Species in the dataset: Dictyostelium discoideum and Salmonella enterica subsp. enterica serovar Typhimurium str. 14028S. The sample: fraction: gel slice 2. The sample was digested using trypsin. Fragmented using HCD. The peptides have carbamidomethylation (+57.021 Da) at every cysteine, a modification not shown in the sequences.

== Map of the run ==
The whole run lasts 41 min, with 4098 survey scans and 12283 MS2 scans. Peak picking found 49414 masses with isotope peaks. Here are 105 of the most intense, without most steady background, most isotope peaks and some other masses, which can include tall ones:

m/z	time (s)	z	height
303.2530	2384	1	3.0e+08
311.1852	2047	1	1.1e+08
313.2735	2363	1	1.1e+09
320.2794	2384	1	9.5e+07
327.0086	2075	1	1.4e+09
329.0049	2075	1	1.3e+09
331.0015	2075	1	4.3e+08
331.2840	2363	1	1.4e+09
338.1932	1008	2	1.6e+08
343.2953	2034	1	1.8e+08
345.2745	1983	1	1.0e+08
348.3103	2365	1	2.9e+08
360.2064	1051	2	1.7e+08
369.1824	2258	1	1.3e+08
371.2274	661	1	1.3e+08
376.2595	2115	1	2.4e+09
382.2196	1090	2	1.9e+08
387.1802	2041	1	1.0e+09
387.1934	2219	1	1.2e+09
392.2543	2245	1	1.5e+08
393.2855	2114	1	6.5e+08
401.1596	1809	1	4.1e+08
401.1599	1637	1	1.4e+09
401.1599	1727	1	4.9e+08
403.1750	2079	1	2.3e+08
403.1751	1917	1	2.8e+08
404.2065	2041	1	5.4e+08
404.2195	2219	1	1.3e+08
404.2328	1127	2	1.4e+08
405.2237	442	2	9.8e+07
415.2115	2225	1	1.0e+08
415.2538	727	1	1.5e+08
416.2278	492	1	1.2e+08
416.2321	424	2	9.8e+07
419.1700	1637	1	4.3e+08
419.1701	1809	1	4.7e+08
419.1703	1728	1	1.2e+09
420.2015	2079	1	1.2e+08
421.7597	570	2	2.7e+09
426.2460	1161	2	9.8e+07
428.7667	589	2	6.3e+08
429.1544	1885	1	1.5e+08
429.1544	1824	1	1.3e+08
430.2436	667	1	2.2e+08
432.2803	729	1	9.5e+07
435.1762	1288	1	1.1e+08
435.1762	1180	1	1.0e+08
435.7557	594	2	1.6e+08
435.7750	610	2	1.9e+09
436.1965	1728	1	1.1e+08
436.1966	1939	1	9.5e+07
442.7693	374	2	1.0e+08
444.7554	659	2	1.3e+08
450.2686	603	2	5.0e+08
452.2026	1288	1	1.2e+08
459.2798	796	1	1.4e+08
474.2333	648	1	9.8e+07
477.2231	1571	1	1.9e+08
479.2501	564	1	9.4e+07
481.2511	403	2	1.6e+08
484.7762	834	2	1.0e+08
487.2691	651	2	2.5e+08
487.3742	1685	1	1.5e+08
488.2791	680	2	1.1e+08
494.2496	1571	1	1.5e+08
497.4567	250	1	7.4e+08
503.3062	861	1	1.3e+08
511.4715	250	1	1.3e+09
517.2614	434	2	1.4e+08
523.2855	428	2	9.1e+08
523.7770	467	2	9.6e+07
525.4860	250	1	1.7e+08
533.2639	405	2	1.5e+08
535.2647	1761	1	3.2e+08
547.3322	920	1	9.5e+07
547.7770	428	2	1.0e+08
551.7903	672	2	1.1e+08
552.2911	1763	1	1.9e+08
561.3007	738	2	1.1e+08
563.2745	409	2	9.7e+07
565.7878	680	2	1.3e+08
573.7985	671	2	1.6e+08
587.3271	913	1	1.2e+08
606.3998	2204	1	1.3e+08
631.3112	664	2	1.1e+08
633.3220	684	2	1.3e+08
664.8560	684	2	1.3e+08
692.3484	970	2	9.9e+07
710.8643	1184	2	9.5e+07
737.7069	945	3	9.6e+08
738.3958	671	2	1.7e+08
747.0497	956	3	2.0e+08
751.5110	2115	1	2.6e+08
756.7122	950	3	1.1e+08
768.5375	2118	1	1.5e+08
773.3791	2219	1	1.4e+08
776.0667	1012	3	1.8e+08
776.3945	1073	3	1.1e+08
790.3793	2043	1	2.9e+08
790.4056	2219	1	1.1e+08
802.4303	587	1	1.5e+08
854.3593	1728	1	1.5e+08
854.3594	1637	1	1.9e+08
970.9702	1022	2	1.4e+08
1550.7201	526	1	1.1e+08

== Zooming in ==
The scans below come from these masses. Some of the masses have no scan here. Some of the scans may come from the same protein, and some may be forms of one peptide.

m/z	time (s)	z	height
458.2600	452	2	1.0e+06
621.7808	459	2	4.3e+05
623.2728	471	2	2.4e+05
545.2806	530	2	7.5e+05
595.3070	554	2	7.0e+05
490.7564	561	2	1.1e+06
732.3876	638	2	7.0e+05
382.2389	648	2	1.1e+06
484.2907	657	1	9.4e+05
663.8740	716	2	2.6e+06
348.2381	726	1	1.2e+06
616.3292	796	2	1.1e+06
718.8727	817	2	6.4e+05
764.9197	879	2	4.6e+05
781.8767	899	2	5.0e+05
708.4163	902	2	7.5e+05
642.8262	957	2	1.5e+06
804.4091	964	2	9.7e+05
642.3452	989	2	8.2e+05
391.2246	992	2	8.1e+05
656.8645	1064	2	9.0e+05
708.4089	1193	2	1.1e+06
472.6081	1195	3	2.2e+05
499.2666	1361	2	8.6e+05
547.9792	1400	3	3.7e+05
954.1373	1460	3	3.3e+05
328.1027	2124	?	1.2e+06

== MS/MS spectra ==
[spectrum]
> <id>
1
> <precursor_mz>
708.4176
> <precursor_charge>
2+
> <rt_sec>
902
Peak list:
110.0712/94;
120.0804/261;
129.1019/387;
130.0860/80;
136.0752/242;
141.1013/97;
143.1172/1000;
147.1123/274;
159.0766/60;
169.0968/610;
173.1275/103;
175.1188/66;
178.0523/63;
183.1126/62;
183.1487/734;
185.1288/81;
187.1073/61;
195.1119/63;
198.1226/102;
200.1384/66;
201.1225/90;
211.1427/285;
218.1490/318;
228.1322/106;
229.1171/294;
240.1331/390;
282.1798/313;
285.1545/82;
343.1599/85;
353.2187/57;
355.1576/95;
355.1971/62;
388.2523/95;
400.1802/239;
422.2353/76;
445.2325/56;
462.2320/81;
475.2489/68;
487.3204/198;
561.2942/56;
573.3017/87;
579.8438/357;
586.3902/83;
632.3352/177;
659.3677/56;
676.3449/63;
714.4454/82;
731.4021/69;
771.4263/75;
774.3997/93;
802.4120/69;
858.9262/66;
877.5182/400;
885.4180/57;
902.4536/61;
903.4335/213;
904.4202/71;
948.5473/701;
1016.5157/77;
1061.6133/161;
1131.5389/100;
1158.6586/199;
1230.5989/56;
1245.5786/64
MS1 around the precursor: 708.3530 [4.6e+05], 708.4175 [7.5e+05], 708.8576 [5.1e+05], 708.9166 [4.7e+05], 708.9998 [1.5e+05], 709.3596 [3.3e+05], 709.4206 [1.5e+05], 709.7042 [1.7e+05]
Interpreted peaks:
147.1123 y1
218.1490 y2
388.2523 y4
487.3204 y5
586.3902 y6
714.4454 y7
877.5182 y8
948.5473 y9
579.8438 y11 2+
187.1073 b2
355.1971 b4
129.1019 y1-H2O
130.0860 y1-NH3
200.1384 y2-H2O
201.1225 y2-NH3
169.0968 b2-H2O
240.1331 b3-H2O
282.1798 internal API
353.2187 internal APIA
462.2320 internal AYQV
573.3017 internal PIAYQ
136.0752 Imm-Y
Plausible peptides:
#1 VSAPIAYQVVAVAK, probability 0.99

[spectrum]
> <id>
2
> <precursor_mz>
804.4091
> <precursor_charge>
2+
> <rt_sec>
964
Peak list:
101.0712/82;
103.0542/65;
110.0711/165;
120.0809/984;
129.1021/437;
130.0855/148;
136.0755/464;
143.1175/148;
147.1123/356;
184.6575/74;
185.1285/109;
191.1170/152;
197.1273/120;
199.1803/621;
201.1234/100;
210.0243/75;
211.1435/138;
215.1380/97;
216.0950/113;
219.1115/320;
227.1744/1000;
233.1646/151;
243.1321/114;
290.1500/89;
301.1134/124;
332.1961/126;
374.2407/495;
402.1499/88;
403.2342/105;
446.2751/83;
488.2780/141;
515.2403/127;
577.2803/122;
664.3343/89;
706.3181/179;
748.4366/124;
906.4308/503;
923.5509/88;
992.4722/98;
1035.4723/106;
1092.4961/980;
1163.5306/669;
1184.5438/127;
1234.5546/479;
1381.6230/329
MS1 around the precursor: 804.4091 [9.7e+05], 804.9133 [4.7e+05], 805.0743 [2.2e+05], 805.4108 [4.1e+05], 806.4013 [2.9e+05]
Interpreted peaks:
147.1123 y1
577.2803 y5
706.3181 y6
906.4308 y8
1035.4723 y9
1092.4961 y10
1163.5306 y11
1234.5546 y12
1381.6230 y13
227.1744 b2
374.2407 b3
129.1021 y1-H2O
130.0855 y1-NH3
199.1803 a2
191.1170 internal FA-CO
201.1234 internal SL
215.1380 internal LE-CO
219.1115 internal FA
243.1321 internal LE
332.1961 internal LFA
120.0809 Imm-F
Plausible peptides:
#1 LLFAAGESLEETAEK, probability 0.99

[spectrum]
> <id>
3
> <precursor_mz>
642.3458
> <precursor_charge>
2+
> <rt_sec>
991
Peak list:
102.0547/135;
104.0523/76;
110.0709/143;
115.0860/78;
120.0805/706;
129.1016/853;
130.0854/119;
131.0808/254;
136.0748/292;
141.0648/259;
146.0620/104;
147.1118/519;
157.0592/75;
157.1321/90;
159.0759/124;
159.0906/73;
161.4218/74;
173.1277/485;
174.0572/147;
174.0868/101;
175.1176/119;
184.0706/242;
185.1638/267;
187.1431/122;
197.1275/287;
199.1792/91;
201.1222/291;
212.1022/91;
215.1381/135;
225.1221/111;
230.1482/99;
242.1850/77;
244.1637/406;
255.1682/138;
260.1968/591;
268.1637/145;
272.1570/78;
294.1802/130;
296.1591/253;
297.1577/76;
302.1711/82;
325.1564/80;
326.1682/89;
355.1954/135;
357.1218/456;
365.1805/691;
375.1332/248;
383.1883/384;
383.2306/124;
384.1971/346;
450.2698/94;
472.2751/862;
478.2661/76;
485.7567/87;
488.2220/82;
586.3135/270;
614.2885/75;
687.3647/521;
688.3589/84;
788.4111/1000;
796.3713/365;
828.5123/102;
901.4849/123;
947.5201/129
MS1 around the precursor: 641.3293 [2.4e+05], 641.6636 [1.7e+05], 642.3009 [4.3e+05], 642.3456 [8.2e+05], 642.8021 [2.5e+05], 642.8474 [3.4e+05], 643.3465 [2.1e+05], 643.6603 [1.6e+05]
Interpreted peaks:
147.1118 y1
260.1968 y2
472.2751 y4
586.3135 y5
687.3647 y6
788.4111 y7
901.4849 y8
225.1221 b2
296.1591 b3
383.1883 b4
129.1016 y1-H2O
130.0854 y1-NH3
242.1850 y2-H2O
485.7567 y9-H2O 2+
365.1805 b4-H2O
478.2661 b5-H2O
197.1275 a2
268.1637 a3
355.1954 a4
131.0808 internal AS-CO
141.0648 internal AS-H2O
159.0759 internal AS
173.1277 internal SL-CO
187.1431 internal LT-CO
201.1222 internal SL
212.1022 internal NP
215.1381 internal LT
272.1570 internal LAS
302.1711 internal SLT
326.1682 internal PDI
Plausible peptides:
#1 [Gln->pyro-Glu]-QLASLTTNPDIK, probability 0.99

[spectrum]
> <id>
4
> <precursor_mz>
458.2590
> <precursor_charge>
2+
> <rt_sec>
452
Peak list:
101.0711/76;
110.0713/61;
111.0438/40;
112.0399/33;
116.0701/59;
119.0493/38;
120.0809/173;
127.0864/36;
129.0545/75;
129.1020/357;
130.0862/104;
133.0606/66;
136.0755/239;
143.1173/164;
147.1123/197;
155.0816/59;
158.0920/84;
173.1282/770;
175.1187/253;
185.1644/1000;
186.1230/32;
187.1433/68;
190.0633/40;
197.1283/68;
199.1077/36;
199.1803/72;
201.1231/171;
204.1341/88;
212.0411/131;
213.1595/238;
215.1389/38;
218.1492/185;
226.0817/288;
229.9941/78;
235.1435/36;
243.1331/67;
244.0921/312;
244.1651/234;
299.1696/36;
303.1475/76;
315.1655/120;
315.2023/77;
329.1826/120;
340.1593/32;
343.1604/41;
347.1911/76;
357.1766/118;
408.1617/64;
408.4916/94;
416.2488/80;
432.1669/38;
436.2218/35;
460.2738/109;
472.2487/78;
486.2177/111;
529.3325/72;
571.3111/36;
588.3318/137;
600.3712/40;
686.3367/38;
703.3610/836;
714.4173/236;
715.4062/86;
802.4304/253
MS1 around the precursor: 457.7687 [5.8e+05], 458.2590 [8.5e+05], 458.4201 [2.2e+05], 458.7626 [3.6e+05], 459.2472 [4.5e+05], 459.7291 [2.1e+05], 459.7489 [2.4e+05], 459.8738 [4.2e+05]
Interpreted peaks:
147.1123 y1
218.1492 y2
347.1911 y3
460.2738 y4
588.3318 y5
703.3610 y6
802.4304 y7
213.1595 b2
129.1020 y1-H2O
130.0862 y1-NH3
201.1231 y2-NH3
329.1826 y3-H2O
571.3111 y5-NH3
686.3367 y6-NH3
185.1644 a2
343.1604 internal VDQ
357.1766 internal DQL
486.2177 internal DQLE
101.0711 Imm-Q
Plausible peptides:
#1 LVDQLEAK, probability 0.99

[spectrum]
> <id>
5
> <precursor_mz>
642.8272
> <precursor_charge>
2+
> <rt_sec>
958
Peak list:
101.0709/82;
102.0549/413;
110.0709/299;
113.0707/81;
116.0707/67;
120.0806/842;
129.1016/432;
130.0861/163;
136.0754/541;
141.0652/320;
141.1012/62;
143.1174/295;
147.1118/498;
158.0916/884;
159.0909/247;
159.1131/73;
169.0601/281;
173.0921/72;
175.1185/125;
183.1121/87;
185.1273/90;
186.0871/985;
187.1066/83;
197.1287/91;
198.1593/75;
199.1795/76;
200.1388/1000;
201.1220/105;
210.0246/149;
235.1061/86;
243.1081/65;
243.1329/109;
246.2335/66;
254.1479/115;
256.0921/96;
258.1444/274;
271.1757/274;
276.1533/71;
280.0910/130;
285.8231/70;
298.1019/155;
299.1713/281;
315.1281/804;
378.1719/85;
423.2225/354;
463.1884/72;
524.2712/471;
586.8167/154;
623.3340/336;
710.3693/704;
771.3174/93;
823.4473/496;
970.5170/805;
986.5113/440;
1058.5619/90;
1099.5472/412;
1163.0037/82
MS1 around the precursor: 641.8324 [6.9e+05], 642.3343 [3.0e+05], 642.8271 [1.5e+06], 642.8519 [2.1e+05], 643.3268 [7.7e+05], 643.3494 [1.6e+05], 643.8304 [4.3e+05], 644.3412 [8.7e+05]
Interpreted peaks:
147.1118 y1
276.1533 y2
423.2225 y3
524.2712 y4
623.3340 y5
710.3693 y6
823.4473 y7
970.5170 y8
1099.5472 y9
186.0871 b2
315.1281 b3
129.1016 y1-H2O
130.0861 y1-NH3
258.1444 y2-H2O
169.0601 b2-NH3
298.1019 b3-NH3
158.0916 a2
159.1131 internal SV-CO
183.1121 internal LS-H2O
187.1066 internal SV
201.1220 internal LS
102.0549 Imm-E
120.0806 Imm-F
Plausible peptides:
#1 NAEFLSVTFEK, probability 0.99

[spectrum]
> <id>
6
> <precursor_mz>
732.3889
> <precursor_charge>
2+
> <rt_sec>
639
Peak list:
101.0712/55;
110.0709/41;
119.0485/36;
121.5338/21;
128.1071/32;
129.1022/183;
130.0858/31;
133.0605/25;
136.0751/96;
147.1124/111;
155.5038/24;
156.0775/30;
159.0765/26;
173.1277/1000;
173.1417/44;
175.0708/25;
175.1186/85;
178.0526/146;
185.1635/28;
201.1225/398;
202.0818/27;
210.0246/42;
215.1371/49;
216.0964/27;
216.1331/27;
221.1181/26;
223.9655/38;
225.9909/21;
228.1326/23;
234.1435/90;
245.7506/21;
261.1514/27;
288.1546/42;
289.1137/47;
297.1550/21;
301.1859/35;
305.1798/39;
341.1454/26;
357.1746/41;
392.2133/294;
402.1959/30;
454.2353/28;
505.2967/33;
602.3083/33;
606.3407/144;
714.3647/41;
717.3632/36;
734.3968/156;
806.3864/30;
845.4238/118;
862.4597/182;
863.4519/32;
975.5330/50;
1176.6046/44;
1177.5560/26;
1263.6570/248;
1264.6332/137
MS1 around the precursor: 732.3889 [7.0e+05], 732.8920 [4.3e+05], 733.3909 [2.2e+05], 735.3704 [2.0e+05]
Interpreted peaks:
147.1124 y1
234.1435 y2
305.1798 y3
392.2133 y4
505.2967 y5
606.3407 y6
734.3968 y7
862.4597 y8
975.5330 y9
1176.6046 y11
1263.6570 y12
201.1225 b2
288.1546 b3
602.3083 b6
129.1022 y1-H2O
130.0858 y1-NH3
216.1331 y2-H2O
717.3632 y7-NH3
845.4238 y8-NH3
357.1746 b4-H2O
173.1277 a2
159.0765 internal SA
175.0708 internal SS
202.0818 internal SN
215.1371 internal TI
228.1326 internal NL
289.1137 internal SSN
402.1959 internal SSNL
101.0712 Imm-Q
Plausible peptides:
#1 TVSSNLQQTISASK, probability 0.99

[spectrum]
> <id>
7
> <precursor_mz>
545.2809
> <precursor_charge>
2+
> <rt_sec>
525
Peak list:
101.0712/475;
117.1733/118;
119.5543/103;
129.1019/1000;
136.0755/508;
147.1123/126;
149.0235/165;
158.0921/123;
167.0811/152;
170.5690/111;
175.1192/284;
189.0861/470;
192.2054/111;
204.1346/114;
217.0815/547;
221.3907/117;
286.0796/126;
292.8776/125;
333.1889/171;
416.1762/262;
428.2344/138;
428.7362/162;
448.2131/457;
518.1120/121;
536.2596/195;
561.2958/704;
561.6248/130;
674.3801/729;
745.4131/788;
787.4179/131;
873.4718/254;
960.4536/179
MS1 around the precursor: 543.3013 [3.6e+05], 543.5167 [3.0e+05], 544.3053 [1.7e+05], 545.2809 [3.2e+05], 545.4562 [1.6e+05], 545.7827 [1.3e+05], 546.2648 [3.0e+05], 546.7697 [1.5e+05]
Interpreted peaks:
175.1192 y1
333.1889 y3
448.2131 y4
561.2958 y5
674.3801 y6
745.4131 y7
873.4718 y8
217.0815 b2
416.1762 b4
158.0921 y1-NH3
428.2344 y8-H2O 2+
189.0861 a2
101.0712 Imm-Q
Plausible peptides:
#1 SEQALLDASR, probability 0.99

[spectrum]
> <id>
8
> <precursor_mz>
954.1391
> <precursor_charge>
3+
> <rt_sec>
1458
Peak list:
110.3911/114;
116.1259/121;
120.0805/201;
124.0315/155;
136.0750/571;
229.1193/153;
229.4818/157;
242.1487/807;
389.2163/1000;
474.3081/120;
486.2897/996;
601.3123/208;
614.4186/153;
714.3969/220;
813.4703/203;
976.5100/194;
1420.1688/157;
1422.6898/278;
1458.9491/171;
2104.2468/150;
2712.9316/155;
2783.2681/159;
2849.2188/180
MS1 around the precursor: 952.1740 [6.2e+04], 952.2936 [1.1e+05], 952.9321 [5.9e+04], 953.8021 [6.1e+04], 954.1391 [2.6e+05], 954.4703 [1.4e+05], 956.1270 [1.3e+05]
Interpreted peaks: none made
Plausible peptides: none found

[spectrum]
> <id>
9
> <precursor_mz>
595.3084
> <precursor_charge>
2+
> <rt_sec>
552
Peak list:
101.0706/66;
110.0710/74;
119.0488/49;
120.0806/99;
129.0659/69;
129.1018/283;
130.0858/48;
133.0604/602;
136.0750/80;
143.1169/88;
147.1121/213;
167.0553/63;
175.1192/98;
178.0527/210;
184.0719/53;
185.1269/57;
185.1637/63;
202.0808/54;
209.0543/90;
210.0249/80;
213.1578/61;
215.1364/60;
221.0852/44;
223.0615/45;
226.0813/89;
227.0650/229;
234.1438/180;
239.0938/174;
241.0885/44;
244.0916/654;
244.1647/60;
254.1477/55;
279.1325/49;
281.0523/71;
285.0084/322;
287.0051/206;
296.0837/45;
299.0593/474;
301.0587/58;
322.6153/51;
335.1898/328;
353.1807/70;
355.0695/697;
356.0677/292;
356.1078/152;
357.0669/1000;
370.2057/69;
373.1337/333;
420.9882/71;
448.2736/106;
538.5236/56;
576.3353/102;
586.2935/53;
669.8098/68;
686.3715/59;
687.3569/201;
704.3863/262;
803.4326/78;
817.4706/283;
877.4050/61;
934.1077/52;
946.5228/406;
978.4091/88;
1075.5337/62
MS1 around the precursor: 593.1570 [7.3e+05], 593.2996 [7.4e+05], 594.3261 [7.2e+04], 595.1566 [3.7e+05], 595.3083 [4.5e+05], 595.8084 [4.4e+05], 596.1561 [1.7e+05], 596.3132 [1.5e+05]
Interpreted peaks:
147.1121 y1
234.1438 y2
335.1898 y3
448.2736 y4
576.3353 y5
704.3863 y6
817.4706 y7
946.5228 y8
244.0916 b2
373.1337 b3
129.1018 y1-H2O
130.0858 y1-NH3
686.3715 y6-H2O
687.3569 y6-NH3
226.0813 b2-H2O
227.0650 b2-NH3
356.1078 b3-NH3
586.2935 precursor-H2O 2+
370.2057 internal LQQ
101.0706 Imm-Q
Plausible peptides:
#1 DQELQQITSK, probability 0.99

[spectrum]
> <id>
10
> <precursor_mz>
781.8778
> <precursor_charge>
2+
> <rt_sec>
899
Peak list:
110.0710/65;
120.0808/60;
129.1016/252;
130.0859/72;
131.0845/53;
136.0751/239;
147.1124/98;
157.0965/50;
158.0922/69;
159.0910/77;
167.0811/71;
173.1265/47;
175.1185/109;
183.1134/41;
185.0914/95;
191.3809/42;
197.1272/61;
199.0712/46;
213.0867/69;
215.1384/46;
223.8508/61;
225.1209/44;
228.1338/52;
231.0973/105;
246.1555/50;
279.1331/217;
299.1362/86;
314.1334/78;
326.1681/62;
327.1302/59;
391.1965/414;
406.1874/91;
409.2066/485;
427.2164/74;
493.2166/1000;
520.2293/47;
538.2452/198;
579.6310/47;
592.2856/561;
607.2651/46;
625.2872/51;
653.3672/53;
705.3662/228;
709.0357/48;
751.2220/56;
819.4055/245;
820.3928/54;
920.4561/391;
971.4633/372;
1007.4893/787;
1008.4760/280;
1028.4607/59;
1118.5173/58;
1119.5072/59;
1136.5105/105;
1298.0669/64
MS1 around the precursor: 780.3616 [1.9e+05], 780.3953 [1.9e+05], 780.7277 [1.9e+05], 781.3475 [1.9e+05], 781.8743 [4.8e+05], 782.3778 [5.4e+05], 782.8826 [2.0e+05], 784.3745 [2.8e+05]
Interpreted peaks:
175.1185 y1
246.1555 y2
406.1874 y3
493.2166 y4
592.2856 y5
705.3662 y6
819.4055 y7
920.4561 y8
1007.4893 y9
225.1209 b2
326.1681 b3
427.2164 b4
971.4633 b9
158.0922 y1-NH3
1118.5173 y10-H2O
1119.5072 y10-NH3
409.2066 b4-H2O
538.2452 b5-H2O
625.2872 b6-H2O
197.1272 a2
213.0867 internal TE-H2O
215.1384 internal IT
228.1338 internal NL
231.0973 internal TE
Plausible peptides:
#1 [Gln->pyro-Glu]-QITTESTNLVSCAR, probability 0.99

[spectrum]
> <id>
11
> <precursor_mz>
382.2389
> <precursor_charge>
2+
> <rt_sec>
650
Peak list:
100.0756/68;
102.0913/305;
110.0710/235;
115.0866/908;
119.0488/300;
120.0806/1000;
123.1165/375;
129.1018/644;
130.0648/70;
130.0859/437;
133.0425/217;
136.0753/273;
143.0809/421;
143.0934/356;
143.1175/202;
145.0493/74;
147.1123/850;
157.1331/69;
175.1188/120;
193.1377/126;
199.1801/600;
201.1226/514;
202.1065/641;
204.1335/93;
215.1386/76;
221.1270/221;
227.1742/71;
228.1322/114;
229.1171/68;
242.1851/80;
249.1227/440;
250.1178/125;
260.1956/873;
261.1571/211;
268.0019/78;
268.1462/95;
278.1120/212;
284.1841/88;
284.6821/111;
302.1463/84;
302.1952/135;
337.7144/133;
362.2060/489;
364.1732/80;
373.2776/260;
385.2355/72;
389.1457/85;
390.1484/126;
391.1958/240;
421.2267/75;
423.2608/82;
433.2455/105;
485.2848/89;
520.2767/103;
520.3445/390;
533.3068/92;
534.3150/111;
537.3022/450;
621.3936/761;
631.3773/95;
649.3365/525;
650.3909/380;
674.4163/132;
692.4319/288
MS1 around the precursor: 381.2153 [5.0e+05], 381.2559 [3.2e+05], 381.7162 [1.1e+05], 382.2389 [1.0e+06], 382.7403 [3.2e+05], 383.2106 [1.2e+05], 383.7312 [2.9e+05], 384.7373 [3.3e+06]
Interpreted peaks:
147.1123 y1
260.1956 y2
373.2776 y3
520.3445 y4
621.3936 y5
692.4319 y6
143.0809 b2
391.1958 b4
129.1018 y1-H2O
130.0859 y1-NH3
242.1851 y2-H2O
302.1952 y5-H2O 2+
674.4163 y6-H2O
337.7144 y6-H2O 2+
115.0866 a2
362.2060 internal TFL
433.2455 internal ATFL
120.0806 Imm-F
Plausible peptides:
#1 AATFLIK, probability 0.99

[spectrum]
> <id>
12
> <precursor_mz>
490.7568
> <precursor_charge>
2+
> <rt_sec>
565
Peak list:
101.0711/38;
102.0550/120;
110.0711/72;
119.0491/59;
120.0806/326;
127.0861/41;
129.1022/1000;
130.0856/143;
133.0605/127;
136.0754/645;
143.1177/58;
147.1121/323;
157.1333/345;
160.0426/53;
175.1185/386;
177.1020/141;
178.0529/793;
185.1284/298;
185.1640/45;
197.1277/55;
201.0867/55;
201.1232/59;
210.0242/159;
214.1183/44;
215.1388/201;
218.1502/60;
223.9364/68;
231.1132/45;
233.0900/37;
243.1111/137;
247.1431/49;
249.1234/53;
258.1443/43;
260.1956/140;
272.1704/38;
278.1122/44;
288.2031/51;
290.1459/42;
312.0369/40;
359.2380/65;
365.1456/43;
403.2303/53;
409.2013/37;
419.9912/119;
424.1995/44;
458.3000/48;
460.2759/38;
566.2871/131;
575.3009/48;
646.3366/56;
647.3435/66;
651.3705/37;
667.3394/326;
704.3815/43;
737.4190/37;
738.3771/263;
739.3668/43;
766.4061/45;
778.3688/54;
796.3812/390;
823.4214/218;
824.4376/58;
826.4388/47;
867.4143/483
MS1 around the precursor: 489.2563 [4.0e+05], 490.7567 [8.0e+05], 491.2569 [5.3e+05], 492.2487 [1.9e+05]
Interpreted peaks:
175.1185 y1
290.1459 y2
403.2303 y3
566.2871 y4
667.3394 y5
796.3812 y6
867.4143 y7
185.1284 b2
778.3688 y6-H2O
157.1333 a2
102.0550 Imm-E
136.0754 Imm-Y
Plausible peptides:
#1 IAETYLDR, probability 0.99

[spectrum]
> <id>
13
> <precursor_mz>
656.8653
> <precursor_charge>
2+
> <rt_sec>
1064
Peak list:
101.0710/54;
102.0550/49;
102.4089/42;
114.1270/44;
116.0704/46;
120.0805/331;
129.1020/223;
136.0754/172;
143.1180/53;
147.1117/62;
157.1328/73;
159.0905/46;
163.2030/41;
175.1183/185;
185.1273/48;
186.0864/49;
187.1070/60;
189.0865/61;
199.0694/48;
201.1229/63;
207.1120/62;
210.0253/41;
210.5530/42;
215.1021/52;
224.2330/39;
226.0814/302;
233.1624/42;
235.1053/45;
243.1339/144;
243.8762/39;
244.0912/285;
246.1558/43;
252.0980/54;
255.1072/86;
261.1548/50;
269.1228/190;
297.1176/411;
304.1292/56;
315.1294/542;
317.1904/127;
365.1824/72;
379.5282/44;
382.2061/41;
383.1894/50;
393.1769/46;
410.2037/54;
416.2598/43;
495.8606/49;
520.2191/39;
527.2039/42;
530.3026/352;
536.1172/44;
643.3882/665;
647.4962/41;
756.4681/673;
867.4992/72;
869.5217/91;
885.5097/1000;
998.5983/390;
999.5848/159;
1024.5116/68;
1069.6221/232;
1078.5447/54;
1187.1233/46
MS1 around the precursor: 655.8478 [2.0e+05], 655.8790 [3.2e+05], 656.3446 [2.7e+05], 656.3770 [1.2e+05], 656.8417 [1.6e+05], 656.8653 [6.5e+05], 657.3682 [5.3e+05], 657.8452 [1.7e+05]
Interpreted peaks:
175.1183 y1
246.1558 y2
317.1904 y3
416.2598 y4
530.3026 y5
643.3882 y6
756.4681 y7
885.5097 y8
998.5983 y9
1069.6221 y10
244.0912 b2
315.1294 b3
867.4992 y8-H2O
226.0814 b2-H2O
297.1176 b3-H2O
410.2037 b4-H2O
102.0550 a1
157.1328 internal AL-CO
185.1273 internal AL
186.0864 internal NA
243.1339 internal LE
Plausible peptides:
#1 ENALELLNVAAR, probability 0.99

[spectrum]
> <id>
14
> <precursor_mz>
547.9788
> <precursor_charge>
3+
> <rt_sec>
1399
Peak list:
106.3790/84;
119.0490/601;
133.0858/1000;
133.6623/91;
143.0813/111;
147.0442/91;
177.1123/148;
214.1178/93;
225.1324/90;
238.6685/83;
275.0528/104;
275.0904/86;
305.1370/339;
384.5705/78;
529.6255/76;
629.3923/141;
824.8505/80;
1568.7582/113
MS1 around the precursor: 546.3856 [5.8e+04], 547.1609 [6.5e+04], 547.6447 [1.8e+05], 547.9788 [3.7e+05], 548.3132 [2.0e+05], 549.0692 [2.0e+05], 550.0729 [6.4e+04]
Interpreted peaks:
629.3923 y6
143.0813 b2
214.1178 b3
Plausible peptides:
#1 AAAAIIEEATAALLNAK at M+1, probability 0.60

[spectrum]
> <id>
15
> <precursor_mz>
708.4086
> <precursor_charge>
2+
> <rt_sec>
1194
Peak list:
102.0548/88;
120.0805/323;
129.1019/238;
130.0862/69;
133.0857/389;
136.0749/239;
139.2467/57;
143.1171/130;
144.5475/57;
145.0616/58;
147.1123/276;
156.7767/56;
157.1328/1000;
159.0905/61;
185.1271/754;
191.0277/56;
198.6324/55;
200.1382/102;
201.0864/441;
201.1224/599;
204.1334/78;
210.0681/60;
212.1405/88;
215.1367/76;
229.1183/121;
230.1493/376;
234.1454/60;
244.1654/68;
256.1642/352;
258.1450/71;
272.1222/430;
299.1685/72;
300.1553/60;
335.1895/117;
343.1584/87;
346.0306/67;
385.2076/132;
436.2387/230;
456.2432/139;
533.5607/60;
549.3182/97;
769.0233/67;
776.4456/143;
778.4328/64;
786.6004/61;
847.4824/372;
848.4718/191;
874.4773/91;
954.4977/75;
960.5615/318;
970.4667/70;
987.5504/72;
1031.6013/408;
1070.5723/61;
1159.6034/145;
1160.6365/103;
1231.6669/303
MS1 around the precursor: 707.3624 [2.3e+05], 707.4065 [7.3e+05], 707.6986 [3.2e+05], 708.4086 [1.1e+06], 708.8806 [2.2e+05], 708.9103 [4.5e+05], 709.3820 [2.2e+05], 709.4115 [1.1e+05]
Interpreted peaks:
147.1123 y1
234.1454 y2
335.1895 y3
436.2387 y4
549.3182 y5
776.4456 y7
847.4824 y8
960.5615 y9
1031.6013 y10
1160.6365 y11
1231.6669 y12
185.1271 b2
256.1642 b3
385.2076 b4
456.2432 b5
129.1019 y1-H2O
130.0862 y1-NH3
157.1328 a2
201.0864 internal AE
215.1367 internal LT
272.1222 internal AEA
299.1685 internal LAN
102.0548 Imm-E
Plausible peptides:
#1 AIAEALANLLTTSK, probability 0.99

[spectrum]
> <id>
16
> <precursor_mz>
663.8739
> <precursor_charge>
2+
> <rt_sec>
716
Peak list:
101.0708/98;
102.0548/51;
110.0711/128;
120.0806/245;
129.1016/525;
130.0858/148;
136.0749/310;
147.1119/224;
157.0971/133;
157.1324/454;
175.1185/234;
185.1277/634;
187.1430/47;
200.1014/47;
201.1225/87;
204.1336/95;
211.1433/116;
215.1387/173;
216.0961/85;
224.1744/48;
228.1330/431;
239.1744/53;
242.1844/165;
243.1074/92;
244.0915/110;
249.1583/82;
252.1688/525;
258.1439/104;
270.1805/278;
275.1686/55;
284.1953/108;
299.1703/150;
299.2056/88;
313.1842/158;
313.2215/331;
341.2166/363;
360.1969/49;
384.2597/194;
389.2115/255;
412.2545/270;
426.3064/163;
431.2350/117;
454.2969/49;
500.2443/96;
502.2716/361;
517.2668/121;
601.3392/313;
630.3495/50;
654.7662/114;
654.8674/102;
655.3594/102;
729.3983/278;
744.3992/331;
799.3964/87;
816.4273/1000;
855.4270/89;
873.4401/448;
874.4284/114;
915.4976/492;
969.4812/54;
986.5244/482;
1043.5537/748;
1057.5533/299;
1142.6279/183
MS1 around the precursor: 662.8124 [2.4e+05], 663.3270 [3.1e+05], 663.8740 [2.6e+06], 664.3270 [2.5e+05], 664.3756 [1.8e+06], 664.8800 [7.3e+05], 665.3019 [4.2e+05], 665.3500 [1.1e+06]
Interpreted peaks:
175.1185 y1
360.1969 y3
431.2350 y4
502.2716 y5
601.3392 y6
729.3983 y7
816.4273 y8
915.4976 y9
986.5244 y10
1043.5537 y11
1142.6279 y12
185.1277 b2
284.1953 b3
341.2166 b4
412.2545 b5
799.3964 y8-NH3
157.1324 a2
313.2215 a4
384.2597 a5
654.8674 precursor-H2O 2+
655.3594 precursor-NH3 2+
129.1016 internal VG-CO
157.0971 internal VG
216.0961 internal SQ
228.1330 internal QV
258.1439 internal AVS
270.1805 internal LVG
299.1703 internal QVA
101.0708 Imm-Q
Plausible peptides:
#1 ALVGAVSQVAANAR, probability 0.90

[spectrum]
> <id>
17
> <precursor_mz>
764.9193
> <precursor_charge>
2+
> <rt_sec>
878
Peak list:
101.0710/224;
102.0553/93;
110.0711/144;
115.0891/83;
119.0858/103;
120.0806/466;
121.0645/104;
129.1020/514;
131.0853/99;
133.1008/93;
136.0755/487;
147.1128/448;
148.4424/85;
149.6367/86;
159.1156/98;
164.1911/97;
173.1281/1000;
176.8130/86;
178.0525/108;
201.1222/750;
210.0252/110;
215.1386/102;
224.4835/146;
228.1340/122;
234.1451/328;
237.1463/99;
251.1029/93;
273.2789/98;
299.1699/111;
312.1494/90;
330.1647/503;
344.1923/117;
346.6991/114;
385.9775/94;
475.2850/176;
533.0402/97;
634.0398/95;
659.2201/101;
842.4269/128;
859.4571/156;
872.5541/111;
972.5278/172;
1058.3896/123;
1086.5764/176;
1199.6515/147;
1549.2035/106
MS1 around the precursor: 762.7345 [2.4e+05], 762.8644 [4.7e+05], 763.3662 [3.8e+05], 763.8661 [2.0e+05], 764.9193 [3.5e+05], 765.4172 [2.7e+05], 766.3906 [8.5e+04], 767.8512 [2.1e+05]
Interpreted peaks:
147.1128 y1
234.1451 y2
475.2850 y4
859.4571 y7
972.5278 y8
1086.5764 y9
1199.6515 y10
201.1222 b2
330.1647 b3
129.1020 y1-H2O
344.1923 y3-H2O
842.4269 y7-NH3
312.1494 b3-H2O
173.1281 a2
228.1340 internal LN
101.0710 Imm-Q
102.0553 Imm-E
Plausible peptides:
#1 SIELNLQQQLQSK, probability 0.99

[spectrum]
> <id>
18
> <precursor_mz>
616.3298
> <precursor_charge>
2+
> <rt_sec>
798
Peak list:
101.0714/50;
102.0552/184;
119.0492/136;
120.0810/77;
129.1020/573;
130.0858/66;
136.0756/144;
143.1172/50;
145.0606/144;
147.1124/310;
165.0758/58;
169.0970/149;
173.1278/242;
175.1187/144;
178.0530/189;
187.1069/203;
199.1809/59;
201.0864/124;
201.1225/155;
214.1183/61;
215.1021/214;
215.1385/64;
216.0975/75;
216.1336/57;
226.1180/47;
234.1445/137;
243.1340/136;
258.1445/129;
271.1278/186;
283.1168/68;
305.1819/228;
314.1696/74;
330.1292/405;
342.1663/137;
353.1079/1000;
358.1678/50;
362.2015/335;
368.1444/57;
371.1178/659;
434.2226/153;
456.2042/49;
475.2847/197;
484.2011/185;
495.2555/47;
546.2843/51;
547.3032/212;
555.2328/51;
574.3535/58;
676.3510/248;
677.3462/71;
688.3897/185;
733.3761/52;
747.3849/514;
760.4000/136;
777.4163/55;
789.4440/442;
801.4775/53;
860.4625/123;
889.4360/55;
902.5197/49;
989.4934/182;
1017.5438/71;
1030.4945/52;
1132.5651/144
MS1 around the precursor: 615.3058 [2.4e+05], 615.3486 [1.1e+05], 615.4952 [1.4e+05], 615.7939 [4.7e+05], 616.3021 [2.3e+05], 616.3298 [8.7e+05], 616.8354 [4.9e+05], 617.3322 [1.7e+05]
Interpreted peaks:
147.1124 y1
362.2015 y3
475.2847 y4
574.3535 y5
688.3897 y6
789.4440 y7
902.5197 y8
1017.5438 y9
1132.5651 y10
215.1021 b2
330.1292 b3
129.1020 y1-H2O
130.0858 y1-NH3
258.1445 y2-NH3
187.1069 a2
101.0714 Imm-Q
Plausible peptides:
#1 VDDLTNVLSQK, probability 0.99

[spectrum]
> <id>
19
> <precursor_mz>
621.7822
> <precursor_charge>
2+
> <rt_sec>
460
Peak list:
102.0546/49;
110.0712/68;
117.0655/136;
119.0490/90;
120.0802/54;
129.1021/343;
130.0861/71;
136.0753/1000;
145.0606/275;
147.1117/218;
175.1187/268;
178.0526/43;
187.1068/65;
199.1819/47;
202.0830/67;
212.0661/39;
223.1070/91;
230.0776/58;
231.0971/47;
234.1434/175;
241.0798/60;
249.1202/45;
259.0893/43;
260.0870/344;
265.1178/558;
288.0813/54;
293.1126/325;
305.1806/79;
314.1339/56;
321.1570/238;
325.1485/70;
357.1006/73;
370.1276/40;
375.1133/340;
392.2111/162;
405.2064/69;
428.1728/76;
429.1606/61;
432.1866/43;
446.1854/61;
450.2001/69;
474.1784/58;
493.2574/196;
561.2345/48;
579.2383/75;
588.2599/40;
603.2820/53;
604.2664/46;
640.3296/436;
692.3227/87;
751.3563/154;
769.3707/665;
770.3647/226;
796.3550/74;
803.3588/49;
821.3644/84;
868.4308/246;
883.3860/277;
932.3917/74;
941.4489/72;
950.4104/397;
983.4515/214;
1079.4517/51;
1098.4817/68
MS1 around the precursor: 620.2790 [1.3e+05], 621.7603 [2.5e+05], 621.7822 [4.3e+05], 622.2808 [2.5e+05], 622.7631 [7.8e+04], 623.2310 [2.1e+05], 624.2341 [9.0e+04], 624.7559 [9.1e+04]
Interpreted peaks:
147.1117 y1
234.1434 y2
305.1806 y3
392.2111 y4
493.2574 y5
640.3296 y6
769.3707 y7
868.4308 y8
983.4515 y9
1098.4817 y10
145.0606 b2
260.0870 b3
375.1133 b4
474.1784 b5
129.1021 y1-H2O
130.0861 y1-NH3
751.3563 y7-H2O
357.1006 b4-H2O
117.0655 a2
446.1854 a5
249.1202 internal FT
288.0813 internal GDD
102.0546 Imm-E
120.0802 Imm-F
Plausible peptides:
#1 SGDDVEFTSASK, probability 0.90

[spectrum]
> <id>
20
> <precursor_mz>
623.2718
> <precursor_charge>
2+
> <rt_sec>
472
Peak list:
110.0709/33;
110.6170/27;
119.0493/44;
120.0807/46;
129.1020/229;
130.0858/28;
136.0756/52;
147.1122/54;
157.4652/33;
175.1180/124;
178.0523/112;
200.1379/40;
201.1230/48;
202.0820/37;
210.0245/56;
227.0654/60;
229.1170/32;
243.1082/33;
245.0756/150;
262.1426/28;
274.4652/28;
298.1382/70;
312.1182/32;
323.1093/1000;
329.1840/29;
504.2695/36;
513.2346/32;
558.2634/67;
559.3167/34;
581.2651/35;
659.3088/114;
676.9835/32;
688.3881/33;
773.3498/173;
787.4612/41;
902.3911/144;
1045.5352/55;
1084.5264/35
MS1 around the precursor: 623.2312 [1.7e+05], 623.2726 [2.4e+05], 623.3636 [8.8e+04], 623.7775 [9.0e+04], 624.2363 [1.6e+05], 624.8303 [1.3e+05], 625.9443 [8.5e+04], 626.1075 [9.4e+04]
Interpreted peaks:
175.1180 y1
558.2634 y4
659.3088 y5
773.3498 y6
902.3911 y7
245.0756 b2
227.0654 b2-H2O
136.0756 Imm-Y
Plausible peptides:
#1 EDVENTGYYR, probability 0.98

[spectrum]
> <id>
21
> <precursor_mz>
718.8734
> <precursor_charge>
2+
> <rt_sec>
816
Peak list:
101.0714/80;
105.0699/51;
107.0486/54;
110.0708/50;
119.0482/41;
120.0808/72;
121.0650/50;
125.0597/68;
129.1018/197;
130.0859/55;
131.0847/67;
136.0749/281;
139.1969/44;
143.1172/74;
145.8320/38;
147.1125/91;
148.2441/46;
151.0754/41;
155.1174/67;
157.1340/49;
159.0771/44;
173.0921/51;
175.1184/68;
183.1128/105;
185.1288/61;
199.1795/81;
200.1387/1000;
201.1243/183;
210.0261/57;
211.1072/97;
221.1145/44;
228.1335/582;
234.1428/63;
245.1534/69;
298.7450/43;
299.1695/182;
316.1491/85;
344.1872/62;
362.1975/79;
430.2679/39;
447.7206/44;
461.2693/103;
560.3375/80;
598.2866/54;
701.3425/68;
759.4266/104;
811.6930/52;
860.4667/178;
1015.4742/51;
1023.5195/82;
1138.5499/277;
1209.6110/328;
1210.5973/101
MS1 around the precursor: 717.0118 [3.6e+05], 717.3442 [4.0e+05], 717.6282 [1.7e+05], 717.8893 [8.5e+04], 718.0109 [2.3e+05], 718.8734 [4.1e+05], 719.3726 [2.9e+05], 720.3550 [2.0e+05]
Interpreted peaks:
147.1125 y1
234.1428 y2
362.1975 y3
461.2693 y4
560.3375 y5
759.4266 y7
860.4667 y8
1138.5499 y10
1209.6110 y11
228.1335 b2
299.1695 b3
129.1018 y1-H2O
130.0859 y1-NH3
344.1872 y3-H2O
211.1072 b2-NH3
200.1387 a2
157.1340 internal LA-CO
173.0921 internal TA
185.1288 internal LA
101.0714 Imm-Q
136.0749 Imm-Y
Plausible peptides:
#1 NLADYTAQVVQSK, probability 0.99

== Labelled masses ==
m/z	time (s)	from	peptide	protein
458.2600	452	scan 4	LVDQLEAK	zipA
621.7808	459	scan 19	SGDDVEFTSASK	talB
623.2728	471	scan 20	EDVENTGYYR	psmE4
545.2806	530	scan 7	SEQALLDASR	talB
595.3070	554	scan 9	DQELQQITSK	zipA
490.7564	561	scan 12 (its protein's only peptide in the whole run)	IAETYLDR	Uncharacterized protein (Q54DJ7) (rests on one peptide)
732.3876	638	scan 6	TVSSNLQQTISASK	talB
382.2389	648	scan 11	AATFLIK	psmE4
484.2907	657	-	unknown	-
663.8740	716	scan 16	ALVGAVSQVAANAR	talB
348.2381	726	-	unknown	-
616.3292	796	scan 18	VDDLTNVLSQK	zipA
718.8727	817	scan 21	NLADYTAQVVQSK	talB
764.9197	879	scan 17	SIELNLQQQLQSK	zipA
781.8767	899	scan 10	[Gln->pyro-Glu]-QITTESTNLVSCAR	talB
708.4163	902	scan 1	VSAPIAYQVVAVAK	talB
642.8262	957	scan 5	NAEFLSVTFEK	zipA
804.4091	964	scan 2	LLFAAGESLEETAEK	talB
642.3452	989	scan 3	[Gln->pyro-Glu]-QLASLTTNPDIK	talB
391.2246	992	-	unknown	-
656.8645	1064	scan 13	ENALELLNVAAR	talB
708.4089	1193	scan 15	AIAEALANLLTTSK	talB
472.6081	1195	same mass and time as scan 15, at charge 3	AIAEALANLLTTSK	talB
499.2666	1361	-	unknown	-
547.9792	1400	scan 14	AAAAIIEEATAALLNAK at M+1 (uncertain)	talB, if the peptide is right
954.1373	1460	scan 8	unknown	-
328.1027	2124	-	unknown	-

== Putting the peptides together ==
- Scans 1, 2, 3, 6, 7, 10, 13, 15, 16, 19 and 21: 11 peptides of Talin-B (talB, Q54K81). These scans cover residues 732-743, 932-945, 1025-1036, 1096-1109, 1130-1143, 1190-1203, 1339-1351, 1528-1537, 1682-1693, 2010-2023 and 2219-2233 of its 2614 residues. Scan 14 may belong here too.
- Scans 4, 5, 9, 17 and 18: 5 peptides of Zipper-like domain-containing protein (zipA, Q54L07). These scans cover residues 353-363, 423-430, 595-607, 881-890 and 909-919 of its 1024 residues.
- Scans 11 and 20: 2 peptides of Proteasome activator complex subunit 4 (psmE4, Q54DB2). These scans cover residues 22-31 and 864-870 of its 1905 residues.